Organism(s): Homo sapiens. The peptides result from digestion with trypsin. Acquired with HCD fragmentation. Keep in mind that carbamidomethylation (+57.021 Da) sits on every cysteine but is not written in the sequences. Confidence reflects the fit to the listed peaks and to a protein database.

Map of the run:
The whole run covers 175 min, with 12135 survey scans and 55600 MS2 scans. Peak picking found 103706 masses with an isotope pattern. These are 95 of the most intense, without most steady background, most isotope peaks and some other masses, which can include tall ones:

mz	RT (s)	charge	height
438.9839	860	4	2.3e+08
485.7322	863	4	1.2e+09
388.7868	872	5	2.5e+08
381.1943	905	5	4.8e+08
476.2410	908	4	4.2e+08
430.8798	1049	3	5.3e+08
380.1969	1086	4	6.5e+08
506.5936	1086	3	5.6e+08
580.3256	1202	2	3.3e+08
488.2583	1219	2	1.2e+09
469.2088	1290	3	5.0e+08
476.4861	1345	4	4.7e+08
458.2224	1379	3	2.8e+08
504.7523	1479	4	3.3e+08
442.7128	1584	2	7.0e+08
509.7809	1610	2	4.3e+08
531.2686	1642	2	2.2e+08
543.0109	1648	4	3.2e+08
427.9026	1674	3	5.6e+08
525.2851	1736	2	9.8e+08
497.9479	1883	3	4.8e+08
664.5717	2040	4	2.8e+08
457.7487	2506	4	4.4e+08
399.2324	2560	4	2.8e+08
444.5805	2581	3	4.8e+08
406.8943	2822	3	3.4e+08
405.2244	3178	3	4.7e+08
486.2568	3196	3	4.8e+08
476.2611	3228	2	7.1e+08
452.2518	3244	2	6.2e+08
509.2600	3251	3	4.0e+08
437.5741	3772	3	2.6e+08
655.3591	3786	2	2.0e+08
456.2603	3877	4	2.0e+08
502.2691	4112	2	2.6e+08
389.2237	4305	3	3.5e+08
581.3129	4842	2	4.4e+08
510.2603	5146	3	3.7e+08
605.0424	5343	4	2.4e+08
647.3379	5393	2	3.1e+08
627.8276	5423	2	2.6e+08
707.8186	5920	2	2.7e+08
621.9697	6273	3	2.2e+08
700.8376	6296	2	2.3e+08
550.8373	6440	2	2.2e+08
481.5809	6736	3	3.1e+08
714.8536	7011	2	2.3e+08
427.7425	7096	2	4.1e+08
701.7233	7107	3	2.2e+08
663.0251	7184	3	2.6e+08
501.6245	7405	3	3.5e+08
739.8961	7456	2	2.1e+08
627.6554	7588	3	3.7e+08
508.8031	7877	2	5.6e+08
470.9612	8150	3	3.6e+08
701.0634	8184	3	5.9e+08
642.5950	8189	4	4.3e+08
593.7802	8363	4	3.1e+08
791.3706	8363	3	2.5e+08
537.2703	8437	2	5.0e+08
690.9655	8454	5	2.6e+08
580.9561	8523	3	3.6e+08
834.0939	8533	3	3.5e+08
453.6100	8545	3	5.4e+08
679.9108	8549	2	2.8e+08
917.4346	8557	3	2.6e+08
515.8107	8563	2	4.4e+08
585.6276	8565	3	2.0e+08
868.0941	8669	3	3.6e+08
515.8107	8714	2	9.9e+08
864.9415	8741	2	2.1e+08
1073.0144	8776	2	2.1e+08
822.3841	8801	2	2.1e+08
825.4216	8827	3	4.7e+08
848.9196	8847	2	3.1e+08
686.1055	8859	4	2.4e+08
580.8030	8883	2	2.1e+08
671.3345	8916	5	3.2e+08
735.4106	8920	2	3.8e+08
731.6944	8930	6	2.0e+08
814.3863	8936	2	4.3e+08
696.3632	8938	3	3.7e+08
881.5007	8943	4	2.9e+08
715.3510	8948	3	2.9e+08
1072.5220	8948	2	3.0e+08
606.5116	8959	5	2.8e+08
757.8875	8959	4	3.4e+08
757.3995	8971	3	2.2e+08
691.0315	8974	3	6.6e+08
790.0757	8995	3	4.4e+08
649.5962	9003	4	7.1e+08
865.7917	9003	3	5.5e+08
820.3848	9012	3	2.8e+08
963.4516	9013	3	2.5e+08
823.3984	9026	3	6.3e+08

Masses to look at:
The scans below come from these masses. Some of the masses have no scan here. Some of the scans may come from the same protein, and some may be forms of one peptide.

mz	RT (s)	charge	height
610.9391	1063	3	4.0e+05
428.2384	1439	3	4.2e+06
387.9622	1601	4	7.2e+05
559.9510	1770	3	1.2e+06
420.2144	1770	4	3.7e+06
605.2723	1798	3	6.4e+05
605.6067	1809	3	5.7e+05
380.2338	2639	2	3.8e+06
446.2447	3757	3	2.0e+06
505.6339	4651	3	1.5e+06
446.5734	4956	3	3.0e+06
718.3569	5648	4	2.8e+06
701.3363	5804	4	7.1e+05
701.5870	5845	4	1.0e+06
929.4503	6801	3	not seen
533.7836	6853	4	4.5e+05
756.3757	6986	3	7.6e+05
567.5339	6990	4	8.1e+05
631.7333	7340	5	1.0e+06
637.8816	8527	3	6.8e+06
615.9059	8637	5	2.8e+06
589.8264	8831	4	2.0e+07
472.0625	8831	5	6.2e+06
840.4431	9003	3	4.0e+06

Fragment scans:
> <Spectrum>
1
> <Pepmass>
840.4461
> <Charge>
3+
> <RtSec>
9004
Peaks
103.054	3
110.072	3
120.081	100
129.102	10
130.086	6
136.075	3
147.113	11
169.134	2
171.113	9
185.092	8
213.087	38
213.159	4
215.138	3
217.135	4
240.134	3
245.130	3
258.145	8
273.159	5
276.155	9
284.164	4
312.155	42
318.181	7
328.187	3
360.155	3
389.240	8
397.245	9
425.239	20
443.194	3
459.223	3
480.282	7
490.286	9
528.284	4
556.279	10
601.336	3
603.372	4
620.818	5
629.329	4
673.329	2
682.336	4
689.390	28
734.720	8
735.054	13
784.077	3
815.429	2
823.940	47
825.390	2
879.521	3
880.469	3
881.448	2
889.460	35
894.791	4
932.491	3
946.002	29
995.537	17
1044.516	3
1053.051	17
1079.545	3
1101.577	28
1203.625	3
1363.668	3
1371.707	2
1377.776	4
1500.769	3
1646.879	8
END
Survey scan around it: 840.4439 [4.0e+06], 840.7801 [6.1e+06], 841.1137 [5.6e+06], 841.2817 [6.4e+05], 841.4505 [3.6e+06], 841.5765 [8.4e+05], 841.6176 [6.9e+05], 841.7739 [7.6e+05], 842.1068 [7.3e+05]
Peak assignments: 120.081 immonium F, 129.102 y1-H2O, 130.086 y1-NH3, 136.075 immonium Y, 147.113 y1, 171.113 b2, 185.092 PD-CO internal, 213.087 PD internal, 213.159 VI internal, 215.138 LT internal, 217.135 FP-CO internal, 245.130 FP internal, 258.145 y2-H2O, 276.155 y2, 312.155 PDV internal, 318.181 b3, 328.187 DVI internal, 360.155 FPD internal, 389.240 y3, 425.239 PDVI internal, 459.223 FPDV internal, 490.286 y4, 556.279 PDVIM internal, 601.336 a6, 603.372 y5, 629.329 b6, 689.390 y11++, 734.720 y19+++, 735.054 y19+++ 13C, 815.429 y14-NH3++, 823.940 y14++, 879.521 y7, 889.460 y15++, 946.002 y16++, 995.537 y17++, 1053.051 y18++, 1101.577 y19++, 1203.625 y21++, 1377.776 y11, 1646.879 y14
Possible identities:
1. LGFPDVIMPGDIRNDLYLTLEK (confidence 99%)

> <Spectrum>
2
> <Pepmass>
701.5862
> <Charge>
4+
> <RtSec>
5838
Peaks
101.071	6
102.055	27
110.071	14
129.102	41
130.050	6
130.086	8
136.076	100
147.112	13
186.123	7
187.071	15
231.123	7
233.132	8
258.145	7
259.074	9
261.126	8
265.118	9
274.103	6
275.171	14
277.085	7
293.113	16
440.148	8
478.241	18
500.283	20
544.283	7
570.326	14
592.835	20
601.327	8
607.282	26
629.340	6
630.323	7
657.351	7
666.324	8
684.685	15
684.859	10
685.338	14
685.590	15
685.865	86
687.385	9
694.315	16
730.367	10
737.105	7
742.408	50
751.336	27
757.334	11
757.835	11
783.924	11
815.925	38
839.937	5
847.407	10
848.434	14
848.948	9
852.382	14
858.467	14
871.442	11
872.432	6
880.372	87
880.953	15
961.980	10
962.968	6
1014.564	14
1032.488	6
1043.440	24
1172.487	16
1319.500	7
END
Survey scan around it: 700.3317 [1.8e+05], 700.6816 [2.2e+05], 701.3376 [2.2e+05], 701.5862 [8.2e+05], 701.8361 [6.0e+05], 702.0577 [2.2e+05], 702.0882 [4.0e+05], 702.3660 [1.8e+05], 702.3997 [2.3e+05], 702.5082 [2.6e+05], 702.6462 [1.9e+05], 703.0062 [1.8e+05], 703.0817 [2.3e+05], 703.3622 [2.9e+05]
Peak assignments: 101.071 immonium Q, 102.055 immonium E, 129.102 y1-H2O, 130.086 y1-NH3, 136.076 immonium Y, 147.112 y1, 187.071 GE internal, 233.132 M(+15.99)L-CO internal, 258.145 y2-NH3, 259.074 EM(+15.99)-H2O internal, 261.126 M(+15.99)L internal, 265.118 YE-CO internal, 274.103 ESG internal, 275.171 y2, 277.085 EM(+15.99) internal, 293.113 YE internal, 440.148 YEM(+15.99) internal, 478.241 b4, 500.283 y4, 544.283 y15+++, 592.835 y11++, 601.327 y5, 607.282 b5, 657.351 y12++, 685.338 precursor-CH4SO++++, 685.590 precursor-CH4SO++++ 13C, 685.865 y13++, 694.315 b6, 730.367 y6, 742.408 y14++, 751.336 b7, 783.924 y15-CH4SO++, 815.925 y15++, 852.382 a8, 858.467 y7, 871.442 y16-H2O++, 880.372 b8, 961.980 y17++, 1014.564 y9, 1043.440 b9, 1172.487 b10, 1319.500 b11
Possible identities:
1. RTGYESGEYEM(+15.99)LGEGLGVKETPQQK picked at isotope +1 (confidence 99%)

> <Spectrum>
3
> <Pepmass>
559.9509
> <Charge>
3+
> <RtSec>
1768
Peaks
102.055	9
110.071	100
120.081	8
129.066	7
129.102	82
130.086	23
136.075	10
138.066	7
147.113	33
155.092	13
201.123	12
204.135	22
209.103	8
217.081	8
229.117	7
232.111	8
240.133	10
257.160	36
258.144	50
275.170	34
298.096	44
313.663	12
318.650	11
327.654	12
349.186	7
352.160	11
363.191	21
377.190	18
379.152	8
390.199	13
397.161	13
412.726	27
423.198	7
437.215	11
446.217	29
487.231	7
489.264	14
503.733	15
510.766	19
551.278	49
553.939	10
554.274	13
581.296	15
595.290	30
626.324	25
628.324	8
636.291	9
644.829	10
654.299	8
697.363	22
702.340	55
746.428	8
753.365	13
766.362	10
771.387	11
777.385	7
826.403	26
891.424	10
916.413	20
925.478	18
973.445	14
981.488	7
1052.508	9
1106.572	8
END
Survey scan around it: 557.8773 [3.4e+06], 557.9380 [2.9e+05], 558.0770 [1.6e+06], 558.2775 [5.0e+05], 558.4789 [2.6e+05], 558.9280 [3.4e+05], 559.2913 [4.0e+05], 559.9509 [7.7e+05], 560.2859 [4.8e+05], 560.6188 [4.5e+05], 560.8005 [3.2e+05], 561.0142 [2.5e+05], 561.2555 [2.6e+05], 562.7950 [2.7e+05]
Peak assignments: 102.055 immonium E, 110.071 immonium H, 129.102 y1-H2O, 130.086 y1-NH3, 147.113 y1, 201.123 EV-CO internal, 209.103 AH internal, 229.117 EV internal, 257.160 y2-H2O, 258.144 y2-NH3, 275.170 y2, 298.096 b2, 313.663 y5++, 318.650 b5-H2O++, 327.654 b5++, 349.186 y6++, 352.160 HVD internal, 377.190 b6++, 379.152 b3-H2O, 390.199 y3, 397.161 b3, 423.198 AHVD internal, 437.215 VEAH internal, 489.264 y4, 553.939 precursor-H2O+++, 554.274 precursor-NH3+++, 595.290 b10++, 626.324 y5, 636.291 b5-H2O, 644.829 b11++, 654.299 b5, 697.363 y6, 702.340 b12++, 753.365 b6, 766.362 b13++, 826.403 y7, 925.478 y8, 981.488 b8, 1052.508 b9
Possible identities:
1. HCVKEVVEAHVDQK (confidence 99%)

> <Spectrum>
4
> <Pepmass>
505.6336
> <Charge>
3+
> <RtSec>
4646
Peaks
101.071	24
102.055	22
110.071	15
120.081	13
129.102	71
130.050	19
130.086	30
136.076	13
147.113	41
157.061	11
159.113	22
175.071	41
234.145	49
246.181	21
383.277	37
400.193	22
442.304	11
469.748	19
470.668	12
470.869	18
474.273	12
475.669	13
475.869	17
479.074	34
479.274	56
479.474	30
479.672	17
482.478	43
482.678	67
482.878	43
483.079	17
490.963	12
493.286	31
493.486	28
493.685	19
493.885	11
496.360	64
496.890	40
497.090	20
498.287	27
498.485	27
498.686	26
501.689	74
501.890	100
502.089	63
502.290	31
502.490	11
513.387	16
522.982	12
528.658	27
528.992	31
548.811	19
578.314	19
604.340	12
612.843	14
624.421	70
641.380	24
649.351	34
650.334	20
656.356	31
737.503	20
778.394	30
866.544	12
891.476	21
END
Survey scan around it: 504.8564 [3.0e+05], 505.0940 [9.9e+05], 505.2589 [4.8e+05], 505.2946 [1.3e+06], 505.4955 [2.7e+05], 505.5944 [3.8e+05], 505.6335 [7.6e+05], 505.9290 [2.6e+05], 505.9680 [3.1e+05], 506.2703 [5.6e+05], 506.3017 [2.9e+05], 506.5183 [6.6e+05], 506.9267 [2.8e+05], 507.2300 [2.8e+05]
Peak assignments: 101.071 immonium Q, 102.055 immonium E, 129.102 y1-H2O, 130.086 y1-NH3, 147.113 y1, 234.145 y2, 383.277 b3, 496.360 b4, 578.314 y5, 624.421 b5, 641.380 b11++, 649.351 y6, 737.503 b6, 778.394 y7, 866.544 b7, 891.476 y8
Possible identities:
1. RLLLQLEATKN(+0.98)SK (confidence 98%)

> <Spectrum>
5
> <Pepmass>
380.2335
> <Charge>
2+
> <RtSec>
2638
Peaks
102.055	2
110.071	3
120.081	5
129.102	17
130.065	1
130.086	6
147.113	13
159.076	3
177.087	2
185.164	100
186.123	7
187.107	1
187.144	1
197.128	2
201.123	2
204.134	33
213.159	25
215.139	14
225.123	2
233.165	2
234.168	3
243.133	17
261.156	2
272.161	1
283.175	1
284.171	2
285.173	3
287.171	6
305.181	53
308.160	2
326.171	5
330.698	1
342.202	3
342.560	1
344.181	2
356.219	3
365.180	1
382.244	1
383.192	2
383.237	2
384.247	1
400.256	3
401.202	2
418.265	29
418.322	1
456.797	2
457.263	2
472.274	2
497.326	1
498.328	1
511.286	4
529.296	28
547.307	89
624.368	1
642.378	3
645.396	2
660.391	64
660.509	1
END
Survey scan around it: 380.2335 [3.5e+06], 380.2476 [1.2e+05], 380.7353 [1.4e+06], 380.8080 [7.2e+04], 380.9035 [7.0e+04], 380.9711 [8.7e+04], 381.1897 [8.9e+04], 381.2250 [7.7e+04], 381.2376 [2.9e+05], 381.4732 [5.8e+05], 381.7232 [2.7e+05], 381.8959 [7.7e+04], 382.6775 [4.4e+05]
Peak assignments: 102.055 immonium E, 129.102 y1-H2O, 130.086 y1-NH3, 147.113 y1, 159.076 TG internal, 185.164 a2, 186.123 y2-H2O, 187.107 y2-NH3, 187.144 LT-CO internal, 197.128 LT-H2O internal, 201.123 y4-NH3++, 204.134 y2, 213.159 b2, 215.139 LT internal, 225.123 LE-H2O internal, 243.133 LE internal, 272.161 LTG internal, 287.171 y3-H2O, 305.181 y3, 326.171 ELT-H2O internal, 330.698 y6++, 342.202 b3, 344.181 ELT internal, 356.219 LEL internal, 400.256 y4-H2O, 401.202 ELTG internal, 418.265 y4, 457.263 LELT internal, 529.296 y5-H2O, 547.307 y5, 642.378 y6-H2O, 660.391 y6
Possible identities:
1. VLELTGK (confidence 99%)

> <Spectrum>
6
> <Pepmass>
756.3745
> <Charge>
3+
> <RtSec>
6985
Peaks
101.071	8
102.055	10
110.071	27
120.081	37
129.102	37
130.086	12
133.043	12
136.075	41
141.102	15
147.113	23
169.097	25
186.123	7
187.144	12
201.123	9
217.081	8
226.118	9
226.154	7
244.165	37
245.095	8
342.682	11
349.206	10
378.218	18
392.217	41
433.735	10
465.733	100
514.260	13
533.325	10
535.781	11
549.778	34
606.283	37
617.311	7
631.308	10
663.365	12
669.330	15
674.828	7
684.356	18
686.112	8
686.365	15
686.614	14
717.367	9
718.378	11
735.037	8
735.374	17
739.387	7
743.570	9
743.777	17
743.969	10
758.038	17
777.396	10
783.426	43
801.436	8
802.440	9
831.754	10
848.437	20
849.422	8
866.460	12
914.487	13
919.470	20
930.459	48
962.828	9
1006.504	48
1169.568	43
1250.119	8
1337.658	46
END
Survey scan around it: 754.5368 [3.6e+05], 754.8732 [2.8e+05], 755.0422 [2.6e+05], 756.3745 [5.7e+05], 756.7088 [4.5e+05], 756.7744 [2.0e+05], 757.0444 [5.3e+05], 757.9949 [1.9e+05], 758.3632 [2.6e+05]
Peak assignments: 102.055 immonium E, 110.071 immonium H, 129.102 y1-H2O, 130.086 y1-NH3, 136.075 immonium Y, 141.102 PA-CO internal, 147.113 y1, 169.097 PA internal, 245.095 M(+15.99)P internal, 342.682 b6++, 349.206 y3, 392.217 b7++, 465.733 b8++, 533.325 y5, 549.778 b10++, 631.308 b11++, 669.330 y13++, 674.828 b12++, 684.356 b6, 735.037 precursor-CH4SO+++, 735.374 precursor-CH4SO+++ 13C, 777.396 y7, 783.426 b7, 848.437 y8, 866.460 b8-CH4SO, 919.470 y9, 930.459 b8, 1006.504 y10, 1169.568 y11, 1337.658 y13
Possible identities:
1. HRGYLGVM(+15.99)PAYSAAEDALTTK (confidence 99%)

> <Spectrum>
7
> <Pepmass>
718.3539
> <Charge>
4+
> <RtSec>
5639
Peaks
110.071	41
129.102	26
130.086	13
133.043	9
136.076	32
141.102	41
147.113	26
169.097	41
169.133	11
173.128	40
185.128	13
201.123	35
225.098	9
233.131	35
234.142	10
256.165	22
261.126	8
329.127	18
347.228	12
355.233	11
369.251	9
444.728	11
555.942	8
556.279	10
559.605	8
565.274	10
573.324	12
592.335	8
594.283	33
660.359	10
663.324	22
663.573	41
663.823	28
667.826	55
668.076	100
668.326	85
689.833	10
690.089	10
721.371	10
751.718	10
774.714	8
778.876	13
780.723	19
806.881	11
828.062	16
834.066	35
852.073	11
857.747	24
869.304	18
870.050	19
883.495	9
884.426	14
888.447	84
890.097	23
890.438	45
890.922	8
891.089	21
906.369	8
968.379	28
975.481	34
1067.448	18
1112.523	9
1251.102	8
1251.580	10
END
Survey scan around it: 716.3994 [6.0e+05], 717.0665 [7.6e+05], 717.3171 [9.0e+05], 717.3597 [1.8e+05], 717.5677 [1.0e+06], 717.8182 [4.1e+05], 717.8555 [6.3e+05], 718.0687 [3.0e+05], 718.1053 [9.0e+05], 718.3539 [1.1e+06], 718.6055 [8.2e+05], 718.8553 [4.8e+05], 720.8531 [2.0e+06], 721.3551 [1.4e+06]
Peak assignments: 110.071 immonium H, 129.102 y1-H2O, 130.086 y1-NH3, 133.043 immonium C(cam), 147.113 y1, 173.128 a2, 201.123 b2, 329.127 PAC internal, 347.228 y3, 444.728 y8++, 573.324 y5, 660.359 y6, 667.826 y26++++, 668.076 y26++++ 13C, 668.326 y26++++ 13C2, 751.718 y22+++, 780.723 y23+++, 834.066 y24+++, 857.747 y25+++, 888.447 y8, 890.097 y26+++, 890.438 y26+++ 13C, 975.481 y9
Possible identities:
1. LSPACSGTSTPRGNVLASHSPMSPESIK picked at isotope +2 (confidence 65%)
2. LSPACSGTSTPRGN(+0.98)VLASHSPMSPESIK picked at isotope +1 (confidence 25%)
The extra dalton could be deamidation or an isotope peak.

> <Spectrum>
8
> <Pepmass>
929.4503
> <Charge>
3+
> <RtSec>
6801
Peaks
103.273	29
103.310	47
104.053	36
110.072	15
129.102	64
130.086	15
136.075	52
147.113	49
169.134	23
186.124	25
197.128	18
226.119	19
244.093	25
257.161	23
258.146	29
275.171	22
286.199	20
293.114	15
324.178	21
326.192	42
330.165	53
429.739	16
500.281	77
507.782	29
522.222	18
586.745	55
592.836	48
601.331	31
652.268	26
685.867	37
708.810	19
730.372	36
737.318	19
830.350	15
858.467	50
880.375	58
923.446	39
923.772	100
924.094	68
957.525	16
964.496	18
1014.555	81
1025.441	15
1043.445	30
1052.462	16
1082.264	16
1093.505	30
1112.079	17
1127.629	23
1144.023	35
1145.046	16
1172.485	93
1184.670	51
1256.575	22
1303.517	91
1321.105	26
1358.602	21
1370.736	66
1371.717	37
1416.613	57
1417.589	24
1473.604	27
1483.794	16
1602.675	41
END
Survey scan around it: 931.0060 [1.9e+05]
Peak assignments: 104.053 immonium M, 129.102 y1-H2O, 130.086 y1-NH3, 136.075 immonium Y, 147.113 y1, 226.119 PQ internal, 244.093 GEG internal, 257.161 y2-H2O, 258.146 y2-NH3, 275.171 y2, 293.114 YE internal, 429.739 y7++, 500.281 y4, 507.782 y9++, 522.222 b9++, 586.745 b10++, 592.836 y11++, 601.331 y5, 652.268 b11++, 685.867 y13++, 708.810 b12++, 730.372 y6, 737.318 b13++, 830.350 b15++, 858.467 y7, 880.375 b8, 923.446 precursor-H2O+++, 923.772 precursor-NH3+++, 957.525 y8, 1014.555 y9, 1025.441 b9-H2O, 1043.445 b9, 1093.505 b20++, 1127.629 y10, 1144.023 b21++, 1172.485 b10, 1184.670 y11, 1256.575 b23++, 1303.517 b11, 1370.736 y13, 1416.613 b12, 1473.604 b13, 1483.794 y14, 1602.675 b14
Possible identities:
1. RTGYESGEYEMLGEGLGVKETPQQK (confidence 99%)

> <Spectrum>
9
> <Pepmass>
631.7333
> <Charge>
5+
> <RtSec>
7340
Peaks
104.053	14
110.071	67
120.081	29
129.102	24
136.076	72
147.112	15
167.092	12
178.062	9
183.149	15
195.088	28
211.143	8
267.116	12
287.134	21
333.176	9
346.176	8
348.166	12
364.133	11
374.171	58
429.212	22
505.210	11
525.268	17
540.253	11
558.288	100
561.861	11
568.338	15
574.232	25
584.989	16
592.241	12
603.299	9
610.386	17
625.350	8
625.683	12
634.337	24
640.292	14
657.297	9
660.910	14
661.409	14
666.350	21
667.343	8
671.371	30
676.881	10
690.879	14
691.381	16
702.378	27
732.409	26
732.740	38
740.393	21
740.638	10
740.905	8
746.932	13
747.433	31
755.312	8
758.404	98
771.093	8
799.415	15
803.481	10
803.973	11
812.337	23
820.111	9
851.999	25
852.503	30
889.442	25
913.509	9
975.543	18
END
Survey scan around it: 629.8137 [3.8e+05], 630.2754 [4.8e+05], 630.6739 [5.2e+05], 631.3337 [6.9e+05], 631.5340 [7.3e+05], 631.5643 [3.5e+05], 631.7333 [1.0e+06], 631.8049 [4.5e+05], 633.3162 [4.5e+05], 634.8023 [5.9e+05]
Peak assignments: 110.071 immonium H, 120.081 immonium F, 129.102 y1-H2O, 136.076 immonium Y, 147.112 y1, 167.092 a2, 195.088 b2, 348.166 b6++, 540.253 b5-H2O, 561.861 y10++, 568.338 y16+++, 610.386 y11++, 660.910 y12++, 661.409 y12++ 13C, 732.409 y20+++, 732.740 y20+++ 13C, 746.932 y14++, 747.433 y14++ 13C, 803.481 y15++, 851.999 y16++, 852.503 y16++ 13C
Possible identities:
1. GHYSLHFDAFHHPLGDTPPALPARTLRK picked at isotope +3 (confidence 90%)

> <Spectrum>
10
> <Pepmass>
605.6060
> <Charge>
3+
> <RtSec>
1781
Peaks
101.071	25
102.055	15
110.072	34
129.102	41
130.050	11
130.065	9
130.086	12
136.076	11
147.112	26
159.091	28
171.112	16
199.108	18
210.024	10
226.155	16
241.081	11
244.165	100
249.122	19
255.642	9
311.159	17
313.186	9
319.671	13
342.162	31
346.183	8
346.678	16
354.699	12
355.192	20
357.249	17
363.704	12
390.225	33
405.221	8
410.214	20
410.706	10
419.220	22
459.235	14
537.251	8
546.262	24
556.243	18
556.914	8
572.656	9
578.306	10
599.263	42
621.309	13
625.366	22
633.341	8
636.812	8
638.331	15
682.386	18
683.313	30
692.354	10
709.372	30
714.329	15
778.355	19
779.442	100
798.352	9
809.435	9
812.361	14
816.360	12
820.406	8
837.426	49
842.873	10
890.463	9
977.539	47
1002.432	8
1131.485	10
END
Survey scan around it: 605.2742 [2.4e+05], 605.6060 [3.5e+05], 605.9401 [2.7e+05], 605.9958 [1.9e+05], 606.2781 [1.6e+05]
Peak assignments: 101.071 immonium Q, 102.055 a1, 110.072 immonium H, 130.050 y1-NH3, 159.091 immonium W, 241.081 b2-H2O, 342.162 y6++, 546.262 y5, 599.263 precursor-H2O+++, 683.313 y6, 714.329 y12++, 778.355 y13++, 798.352 b7-H2O, 812.361 y7, 816.360 b7, 842.873 y14++, 1002.432 b8, 1131.485 b9
Possible identities:
1. EEQARMAWEHGRGEQ picked at isotope +1 (confidence 99%)

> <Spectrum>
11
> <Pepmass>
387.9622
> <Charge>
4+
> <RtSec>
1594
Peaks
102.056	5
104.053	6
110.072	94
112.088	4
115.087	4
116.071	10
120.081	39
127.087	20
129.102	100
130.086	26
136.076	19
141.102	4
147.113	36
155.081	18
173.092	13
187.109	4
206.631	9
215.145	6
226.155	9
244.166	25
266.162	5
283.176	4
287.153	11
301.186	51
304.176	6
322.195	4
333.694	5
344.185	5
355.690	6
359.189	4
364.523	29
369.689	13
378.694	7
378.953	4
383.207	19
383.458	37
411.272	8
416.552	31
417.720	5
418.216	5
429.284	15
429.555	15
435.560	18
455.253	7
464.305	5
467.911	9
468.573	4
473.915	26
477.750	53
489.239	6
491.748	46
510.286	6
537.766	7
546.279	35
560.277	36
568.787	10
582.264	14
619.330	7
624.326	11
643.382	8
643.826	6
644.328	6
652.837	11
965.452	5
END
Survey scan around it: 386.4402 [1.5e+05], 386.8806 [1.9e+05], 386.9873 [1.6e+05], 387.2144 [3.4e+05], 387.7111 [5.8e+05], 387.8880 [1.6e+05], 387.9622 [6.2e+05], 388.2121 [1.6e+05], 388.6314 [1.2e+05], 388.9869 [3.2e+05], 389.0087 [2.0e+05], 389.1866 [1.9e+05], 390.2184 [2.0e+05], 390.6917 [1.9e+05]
Peak assignments: 110.072 immonium H, 112.088 immonium R-NH3, 120.081 immonium F, 127.087 GP-CO internal, 129.102 y1-H2O, 130.086 y1-NH3, 136.076 immonium Y, 147.113 y1, 155.081 GP internal, 206.631 y4-NH3++, 215.145 y4++, 226.155 y2-H2O, 244.166 y2, 266.162 HK internal, 283.176 y3-H2O, 287.153 b2-NH3, 301.186 y3, 304.176 b2, 369.689 b5++, 383.207 precursor-H2O++++, 383.458 precursor-NH3++++, 411.272 y4-H2O, 416.552 b9+++, 418.216 b6++, 429.284 y4, 435.560 b10+++, 467.911 b11+++, 491.748 b7++, 510.286 PFHK internal, 560.277 b8++, 582.264 b4, 624.326 b9++, 643.826 b10-H2O++, 644.328 b10-NH3++, 652.837 b10++
Possible identities:
1. FRYDRPFHKGPK picked at isotope +1 (confidence 99%)

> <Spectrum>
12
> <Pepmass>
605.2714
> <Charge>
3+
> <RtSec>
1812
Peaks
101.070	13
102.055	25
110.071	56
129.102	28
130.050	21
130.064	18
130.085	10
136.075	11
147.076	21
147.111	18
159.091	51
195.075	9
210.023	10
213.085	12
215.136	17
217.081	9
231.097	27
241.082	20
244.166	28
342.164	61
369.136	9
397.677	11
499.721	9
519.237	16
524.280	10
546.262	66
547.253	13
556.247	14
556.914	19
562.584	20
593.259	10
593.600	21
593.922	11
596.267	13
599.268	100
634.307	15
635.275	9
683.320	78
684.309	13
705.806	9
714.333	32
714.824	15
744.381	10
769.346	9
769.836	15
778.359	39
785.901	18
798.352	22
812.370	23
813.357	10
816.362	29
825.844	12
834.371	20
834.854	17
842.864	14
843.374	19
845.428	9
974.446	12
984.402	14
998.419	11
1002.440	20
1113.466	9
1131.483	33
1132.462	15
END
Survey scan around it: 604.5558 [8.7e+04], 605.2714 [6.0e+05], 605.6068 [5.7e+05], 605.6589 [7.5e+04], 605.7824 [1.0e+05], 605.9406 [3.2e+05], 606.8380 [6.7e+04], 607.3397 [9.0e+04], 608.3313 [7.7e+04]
Peak assignments: 101.070 immonium Q, 102.055 a1, 110.071 immonium H, 130.050 y1-NH3, 147.076 y1, 159.091 immonium W, 231.097 a2, 241.082 b2-H2O, 342.164 y6++, 369.136 b3-H2O, 397.677 y7-H2O++, 499.721 y8++, 546.262 y5, 596.267 b5-H2O, 599.268 precursor-H2O+++, 683.320 y6, 705.806 y12-NH3++, 714.333 y12++, 769.346 y13-H2O++, 769.836 b13++, 778.359 y13++, 798.352 b7-H2O, 812.370 y7, 816.362 b7, 825.844 b14-NH3++, 834.371 b14++, 974.446 a8, 1002.440 b8, 1113.466 b9-H2O, 1131.483 b9
Possible identities:
1. EEQARMAWEHGRGEQ (confidence 99%)

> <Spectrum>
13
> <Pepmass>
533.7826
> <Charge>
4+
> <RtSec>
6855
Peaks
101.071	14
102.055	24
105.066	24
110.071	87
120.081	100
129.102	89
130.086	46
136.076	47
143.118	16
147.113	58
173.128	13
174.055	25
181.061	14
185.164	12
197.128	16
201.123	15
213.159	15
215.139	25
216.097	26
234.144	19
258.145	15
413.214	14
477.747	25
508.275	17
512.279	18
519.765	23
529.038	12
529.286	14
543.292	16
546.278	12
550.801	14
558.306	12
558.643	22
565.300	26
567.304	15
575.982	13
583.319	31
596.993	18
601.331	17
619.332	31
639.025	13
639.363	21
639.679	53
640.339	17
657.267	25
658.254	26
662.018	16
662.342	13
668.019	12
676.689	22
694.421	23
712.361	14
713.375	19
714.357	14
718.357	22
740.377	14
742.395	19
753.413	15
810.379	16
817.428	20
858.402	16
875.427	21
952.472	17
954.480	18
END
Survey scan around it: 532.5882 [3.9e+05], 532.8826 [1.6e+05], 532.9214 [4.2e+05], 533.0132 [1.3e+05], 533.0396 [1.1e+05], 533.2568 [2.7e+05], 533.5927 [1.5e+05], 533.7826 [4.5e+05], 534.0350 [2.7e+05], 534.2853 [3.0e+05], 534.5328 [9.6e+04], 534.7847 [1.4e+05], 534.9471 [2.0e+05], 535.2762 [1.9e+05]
Peak assignments: 101.071 immonium Q, 102.055 a1, 110.071 immonium H, 129.102 y1-H2O, 130.086 y1-NH3, 147.113 y1, 215.139 a2, 258.145 y2-H2O, 413.214 y3, 512.279 y4, 529.286 precursor-H2O++++, 583.319 y5
Possible identities:
1. ELM(+15.99)QEQVHVLGVGLAVHEK (confidence 90%)

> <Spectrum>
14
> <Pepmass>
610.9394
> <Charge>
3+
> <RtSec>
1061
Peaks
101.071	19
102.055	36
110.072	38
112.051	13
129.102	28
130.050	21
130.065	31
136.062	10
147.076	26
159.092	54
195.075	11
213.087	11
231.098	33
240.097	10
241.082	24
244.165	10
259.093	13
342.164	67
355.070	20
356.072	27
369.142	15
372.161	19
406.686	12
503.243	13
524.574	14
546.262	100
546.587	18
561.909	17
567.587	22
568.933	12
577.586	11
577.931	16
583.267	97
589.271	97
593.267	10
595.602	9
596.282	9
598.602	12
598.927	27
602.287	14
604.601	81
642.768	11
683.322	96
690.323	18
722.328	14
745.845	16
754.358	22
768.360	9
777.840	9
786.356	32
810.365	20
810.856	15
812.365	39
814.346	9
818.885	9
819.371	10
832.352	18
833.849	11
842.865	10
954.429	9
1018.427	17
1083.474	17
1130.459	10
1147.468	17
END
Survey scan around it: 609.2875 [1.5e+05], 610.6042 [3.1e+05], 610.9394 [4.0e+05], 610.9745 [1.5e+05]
Peak assignments: 101.071 immonium Q, 102.055 a1, 110.072 immonium H, 130.050 y1-NH3, 147.076 y1, 159.092 immonium W, 231.098 a2, 241.082 b2-H2O, 259.093 b2, 342.164 y6++, 369.142 b3-H2O, 372.161 b6-H2O++, 406.686 y7++, 524.574 y13+++, 546.262 y5, 567.587 y14+++, 589.271 precursor-CH4SO+++, 596.282 b5-H2O, 604.601 precursor-H2O+++, 642.768 b10++, 683.322 y6, 722.328 y12++, 754.358 y13-CH4SO++, 768.360 b7-CH4SO, 777.840 b13++, 786.356 y13++, 812.365 y7, 814.346 b7-H2O, 832.352 b7, 833.849 b14-NH3++, 1018.427 b8, 1130.459 b9-NH3, 1147.468 b9
Possible identities:
1. EEQARM(+15.99)AWEHGRGEQ picked at isotope +1 (confidence 99%)

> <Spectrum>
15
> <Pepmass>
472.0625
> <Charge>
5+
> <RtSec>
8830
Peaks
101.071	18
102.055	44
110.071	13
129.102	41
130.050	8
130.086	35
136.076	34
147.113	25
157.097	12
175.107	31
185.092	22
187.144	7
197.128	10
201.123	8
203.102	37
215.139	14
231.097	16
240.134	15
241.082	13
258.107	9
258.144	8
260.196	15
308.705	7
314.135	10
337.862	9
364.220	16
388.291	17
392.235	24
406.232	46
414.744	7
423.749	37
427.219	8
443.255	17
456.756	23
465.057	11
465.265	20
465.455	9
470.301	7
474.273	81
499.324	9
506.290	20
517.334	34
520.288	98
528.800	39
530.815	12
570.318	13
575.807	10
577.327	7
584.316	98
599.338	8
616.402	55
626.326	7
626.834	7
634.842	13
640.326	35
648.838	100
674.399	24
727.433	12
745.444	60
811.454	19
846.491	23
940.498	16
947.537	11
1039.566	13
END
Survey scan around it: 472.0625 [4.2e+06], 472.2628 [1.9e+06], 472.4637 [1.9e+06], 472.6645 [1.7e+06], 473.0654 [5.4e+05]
Peak assignments: 101.071 immonium Q, 102.055 immonium E, 110.071 immonium H, 129.102 y1-H2O, 130.086 y1-NH3, 136.076 immonium Y, 147.113 y1, 175.107 TT-CO internal, 185.092 TT-H2O internal, 187.144 LT-CO internal, 197.128 LT-H2O internal, 203.102 TT internal, 215.139 LT internal, 231.097 TE internal, 240.134 EK-H2O internal, 258.107 QE internal, 258.144 EK internal, 260.196 y2, 308.705 y5++, 364.220 y6-H2O++, 388.291 y3, 406.232 b6++, 414.744 y7-H2O++, 423.749 y7++, 465.265 y8-H2O++, 474.273 y8++, 499.324 y4-H2O, 517.334 y4, 520.288 b8++, 530.815 y9++, 575.807 b9-NH3++, 584.316 b9++, 616.402 y5, 640.326 b10-NH3++, 648.838 b10++, 674.399 b5, 727.433 y6-H2O, 745.444 y6, 811.454 b6, 846.491 y7, 940.498 b7, 947.537 y8, 1039.566 b8
Possible identities:
1. YQRLLHEVQELTTEVEKIK (confidence 99%)

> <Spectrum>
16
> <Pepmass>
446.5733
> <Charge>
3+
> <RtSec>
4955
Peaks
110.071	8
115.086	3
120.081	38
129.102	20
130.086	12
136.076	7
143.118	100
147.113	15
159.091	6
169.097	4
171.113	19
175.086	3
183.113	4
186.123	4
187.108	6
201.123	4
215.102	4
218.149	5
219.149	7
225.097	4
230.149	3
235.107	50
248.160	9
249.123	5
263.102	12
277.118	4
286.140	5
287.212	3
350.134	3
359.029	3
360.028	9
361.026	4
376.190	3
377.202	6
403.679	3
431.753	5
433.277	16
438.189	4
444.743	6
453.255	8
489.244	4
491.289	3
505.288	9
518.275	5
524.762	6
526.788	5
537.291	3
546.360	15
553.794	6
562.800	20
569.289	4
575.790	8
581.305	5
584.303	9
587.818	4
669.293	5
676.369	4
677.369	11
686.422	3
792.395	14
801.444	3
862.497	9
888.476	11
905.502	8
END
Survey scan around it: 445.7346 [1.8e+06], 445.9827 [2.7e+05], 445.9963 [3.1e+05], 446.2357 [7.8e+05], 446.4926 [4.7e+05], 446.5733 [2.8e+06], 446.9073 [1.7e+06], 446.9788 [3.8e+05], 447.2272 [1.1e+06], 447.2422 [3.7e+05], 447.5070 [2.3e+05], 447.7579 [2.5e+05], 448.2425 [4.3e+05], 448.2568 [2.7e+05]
Peak assignments: 120.081 immonium F, 129.102 y1-H2O, 130.086 y1-NH3, 143.118 a2, 147.113 y1, 171.113 b2, 186.123 GK internal, 230.149 y2-H2O, 235.107 FS internal, 248.160 y2, 263.102 DF internal, 286.140 b3, 350.134 DFS internal, 433.277 y4, 444.743 y8-NH3++, 453.255 y8++, 518.275 y9-NH3++, 526.788 y9++, 546.360 y5, 575.790 y10-NH3++, 584.303 y10++, 686.422 y6-NH3, 801.444 y7-NH3, 888.476 y8-NH3, 905.502 y8
Possible identities:
1. GLDFSDR(+0.98)IGKTK (confidence 90%)

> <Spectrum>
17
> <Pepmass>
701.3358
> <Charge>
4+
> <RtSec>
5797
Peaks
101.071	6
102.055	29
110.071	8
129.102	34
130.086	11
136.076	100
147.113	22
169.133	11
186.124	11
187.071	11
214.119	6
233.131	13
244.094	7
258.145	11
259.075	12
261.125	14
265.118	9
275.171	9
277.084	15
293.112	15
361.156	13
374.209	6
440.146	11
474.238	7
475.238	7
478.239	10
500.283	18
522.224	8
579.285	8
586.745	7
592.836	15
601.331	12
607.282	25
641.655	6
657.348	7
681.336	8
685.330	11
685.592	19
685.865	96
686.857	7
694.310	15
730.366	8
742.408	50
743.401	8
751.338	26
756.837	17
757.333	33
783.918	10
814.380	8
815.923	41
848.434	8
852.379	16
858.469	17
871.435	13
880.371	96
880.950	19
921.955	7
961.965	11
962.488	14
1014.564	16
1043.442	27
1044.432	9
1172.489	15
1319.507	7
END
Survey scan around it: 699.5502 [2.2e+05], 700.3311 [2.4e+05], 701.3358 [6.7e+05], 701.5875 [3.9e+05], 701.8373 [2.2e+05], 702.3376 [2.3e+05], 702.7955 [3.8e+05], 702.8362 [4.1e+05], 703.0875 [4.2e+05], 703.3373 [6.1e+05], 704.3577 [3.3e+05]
Against scan 8, this peptide measures about 15.99 Da heavier. Recurring here: that scan's y2, y4, y5, y6, y7, y9, y11++ and y13++. Moved by the same mass: that scan's b11 to 1319.507.
Peak assignments: 101.071 immonium Q, 102.055 immonium E, 129.102 y1-H2O, 130.086 y1-NH3, 136.076 immonium Y, 147.113 y1, 187.071 GE internal, 233.131 M(+15.99)L-CO internal, 244.094 GEG internal, 258.145 y2-NH3, 259.075 EM(+15.99)-H2O internal, 261.125 M(+15.99)L internal, 265.118 YE-CO internal, 275.171 y2, 277.084 EM(+15.99) internal, 293.112 YE internal, 440.146 YEM(+15.99) internal, 478.239 b4, 500.283 y4, 522.224 b9++, 579.285 a5, 586.745 b10++, 592.836 y11++, 601.331 y5, 607.282 b5, 641.655 y17+++, 657.348 y12++, 685.865 y13++, 694.310 b6, 730.366 y6, 742.408 y14++, 751.338 b7, 815.923 y15++, 852.379 a8, 858.469 y7, 871.435 y16-H2O++, 880.371 b8, 961.965 y17++, 1014.564 y9, 1043.442 b9, 1172.489 b10, 1319.507 b11
Possible identities:
1. RTGYESGEYEM(+15.99)LGEGLGVKETPQQK (confidence 99%)

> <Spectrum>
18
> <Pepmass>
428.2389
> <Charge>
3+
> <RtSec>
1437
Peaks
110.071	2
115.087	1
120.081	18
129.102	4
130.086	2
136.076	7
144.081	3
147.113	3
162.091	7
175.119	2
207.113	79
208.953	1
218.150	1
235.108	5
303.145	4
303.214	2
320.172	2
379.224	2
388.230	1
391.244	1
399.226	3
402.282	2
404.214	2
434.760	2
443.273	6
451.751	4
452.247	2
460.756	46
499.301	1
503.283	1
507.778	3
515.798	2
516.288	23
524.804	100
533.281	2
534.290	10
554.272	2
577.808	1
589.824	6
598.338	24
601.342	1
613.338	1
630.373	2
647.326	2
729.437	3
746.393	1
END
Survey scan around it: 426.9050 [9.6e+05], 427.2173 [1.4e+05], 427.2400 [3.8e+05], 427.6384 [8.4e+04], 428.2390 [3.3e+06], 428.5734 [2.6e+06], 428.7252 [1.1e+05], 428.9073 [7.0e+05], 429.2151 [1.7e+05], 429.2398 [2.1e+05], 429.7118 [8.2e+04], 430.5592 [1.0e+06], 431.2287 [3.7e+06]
Peak assignments: 120.081 immonium F, 129.102 y1-H2O, 130.086 y1-NH3, 136.076 immonium Y, 147.113 y1, 207.113 a2, 235.108 b2, 303.214 y2, 320.172 YR internal, 399.226 y9+++, 402.282 y3, 434.760 y7-NH3++, 443.273 y7++, 499.301 y4-NH3, 516.288 y8-NH3++, 524.804 y8++, 533.281 YRVN internal, 554.272 b4, 589.824 y9-NH3++, 598.338 y9++, 613.338 y5-NH3, 630.373 y5, 729.437 y6
Possible identities:
1. SFYRVNNVRK (confidence 99%)

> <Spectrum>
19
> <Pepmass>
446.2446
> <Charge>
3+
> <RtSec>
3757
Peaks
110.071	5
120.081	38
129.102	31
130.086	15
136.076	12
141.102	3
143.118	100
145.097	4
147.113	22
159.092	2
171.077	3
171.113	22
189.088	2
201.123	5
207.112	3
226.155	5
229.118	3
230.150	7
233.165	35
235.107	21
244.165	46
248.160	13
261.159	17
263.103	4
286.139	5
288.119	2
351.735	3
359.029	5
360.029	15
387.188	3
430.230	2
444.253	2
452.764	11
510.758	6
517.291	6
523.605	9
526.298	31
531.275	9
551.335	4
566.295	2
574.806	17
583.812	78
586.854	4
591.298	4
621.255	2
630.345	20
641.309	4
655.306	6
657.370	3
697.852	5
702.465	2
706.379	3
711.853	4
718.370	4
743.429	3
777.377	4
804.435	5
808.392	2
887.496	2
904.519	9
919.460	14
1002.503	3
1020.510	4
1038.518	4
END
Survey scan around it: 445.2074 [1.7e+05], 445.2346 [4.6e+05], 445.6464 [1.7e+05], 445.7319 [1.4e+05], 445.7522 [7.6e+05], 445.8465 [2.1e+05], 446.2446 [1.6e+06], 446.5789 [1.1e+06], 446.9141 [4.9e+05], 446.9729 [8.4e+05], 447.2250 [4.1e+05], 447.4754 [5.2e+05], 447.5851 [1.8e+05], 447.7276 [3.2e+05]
Relative to scan 16, this peptide measures about 0.99 Da lighter. Shared peaks include scan 16's b2, b3, y1 and y2. Moved by the same mass, divided by the ion's charge: scan 16's y8 to 904.519, y8++ to 452.764, y9++ to 526.298, y10++ to 583.812.
Peak assignments: 120.081 immonium F, 129.102 y1-H2O, 130.086 y1-NH3, 143.118 a2, 147.113 y1, 171.113 b2, 201.123 LD-CO internal, 207.112 FS-CO internal, 229.118 LD internal, 230.150 y2-H2O, 235.107 FS internal, 248.160 y2, 263.103 DF internal, 286.139 b3, 351.735 y6++, 444.253 y8-NH3++, 452.764 y8++, 517.291 y9-H2O++, 526.298 y9++, 574.806 y10-H2O++, 583.812 y10++, 702.465 y6, 887.496 y8-NH3, 904.519 y8
Possible identities:
1. GLDFSDRIGKTK (confidence 99%)
Probably co-isolated: FLVTADPK, 2+, precursor 445.75. Ions: 244.165 y2, 261.159 b2, 430.230 y4, 531.275 y5, 630.345 y6, 743.429 y7

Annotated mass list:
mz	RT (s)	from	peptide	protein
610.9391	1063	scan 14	EEQARM(+15.99)AWEHGRGEQ picked at isotope +1	DOCK3
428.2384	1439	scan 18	SFYRVNNVRK	DOCK3
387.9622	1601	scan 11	FRYDRPFHKGPK picked at isotope +1	DOCK3
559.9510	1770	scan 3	HCVKEVVEAHVDQK	GATD3
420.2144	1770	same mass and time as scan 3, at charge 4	HCVKEVVEAHVDQK	GATD3
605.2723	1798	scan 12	EEQARMAWEHGRGEQ	DOCK3
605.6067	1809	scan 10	EEQARMAWEHGRGEQ picked at isotope +1	DOCK3
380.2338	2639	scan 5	VLELTGK	GATD3
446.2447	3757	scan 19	GLDFSDRIGKTK	DCTN2
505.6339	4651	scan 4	RLLLQLEATKN(+0.98)SK	DCTN2
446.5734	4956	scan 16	GLDFSDR(+0.98)IGKTK	DCTN2
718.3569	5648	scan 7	LSPACSGTSTPRGNVLASHSPMSPESIK picked at isotope +2 (uncertain)	DOCK3
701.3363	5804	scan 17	RTGYESGEYEM(+15.99)LGEGLGVKETPQQK	DCTN2
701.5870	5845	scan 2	RTGYESGEYEM(+15.99)LGEGLGVKETPQQK picked at isotope +1	DCTN2
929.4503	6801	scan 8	RTGYESGEYEMLGEGLGVKETPQQK	DCTN2
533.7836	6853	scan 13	ELM(+15.99)QEQVHVLGVGLAVHEK	DOCK3
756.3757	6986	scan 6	HRGYLGVM(+15.99)PAYSAAEDALTTK	CRYM
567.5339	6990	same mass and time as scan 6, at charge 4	HRGYLGVM(+15.99)PAYSAAEDALTTK	CRYM
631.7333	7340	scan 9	GHYSLHFDAFHHPLGDTPPALPARTLRK picked at isotope +3	DOCK3
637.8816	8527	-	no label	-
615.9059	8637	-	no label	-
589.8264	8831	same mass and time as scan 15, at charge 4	YQRLLHEVQELTTEVEKIK	DCTN2
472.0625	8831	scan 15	YQRLLHEVQELTTEVEKIK	DCTN2
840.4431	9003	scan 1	LGFPDVIMPGDIRNDLYLTLEK	DOCK3

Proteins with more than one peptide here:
- Scans 1, 7, 9, 10, 11, 12, 13, 14 and 18: 7 peptides of Dedicator of cytokinesis protein 3 (DOCK3, Q8IZD9). These scans cover residues 409-430, 1444-1465, 1584-1602, 1636-1663, 1834-1861 and 2016-2030 of its 2030 residues.
- Scans 2, 4, 8, 15, 16, 17 and 19: 4 peptides of Dynactin subunit 2 (DCTN2, Q13561). These scans cover residues 66-121 and 176-188 of its 401 residues.
- Scans 3 and 5: 2 peptides of Glutamine amidotransferase-like class 1 domain-containing protein 3, mitochondrial (GATD3, P0DPI2). These scans cover residues 220-233 and 262-268 of its 268 residues.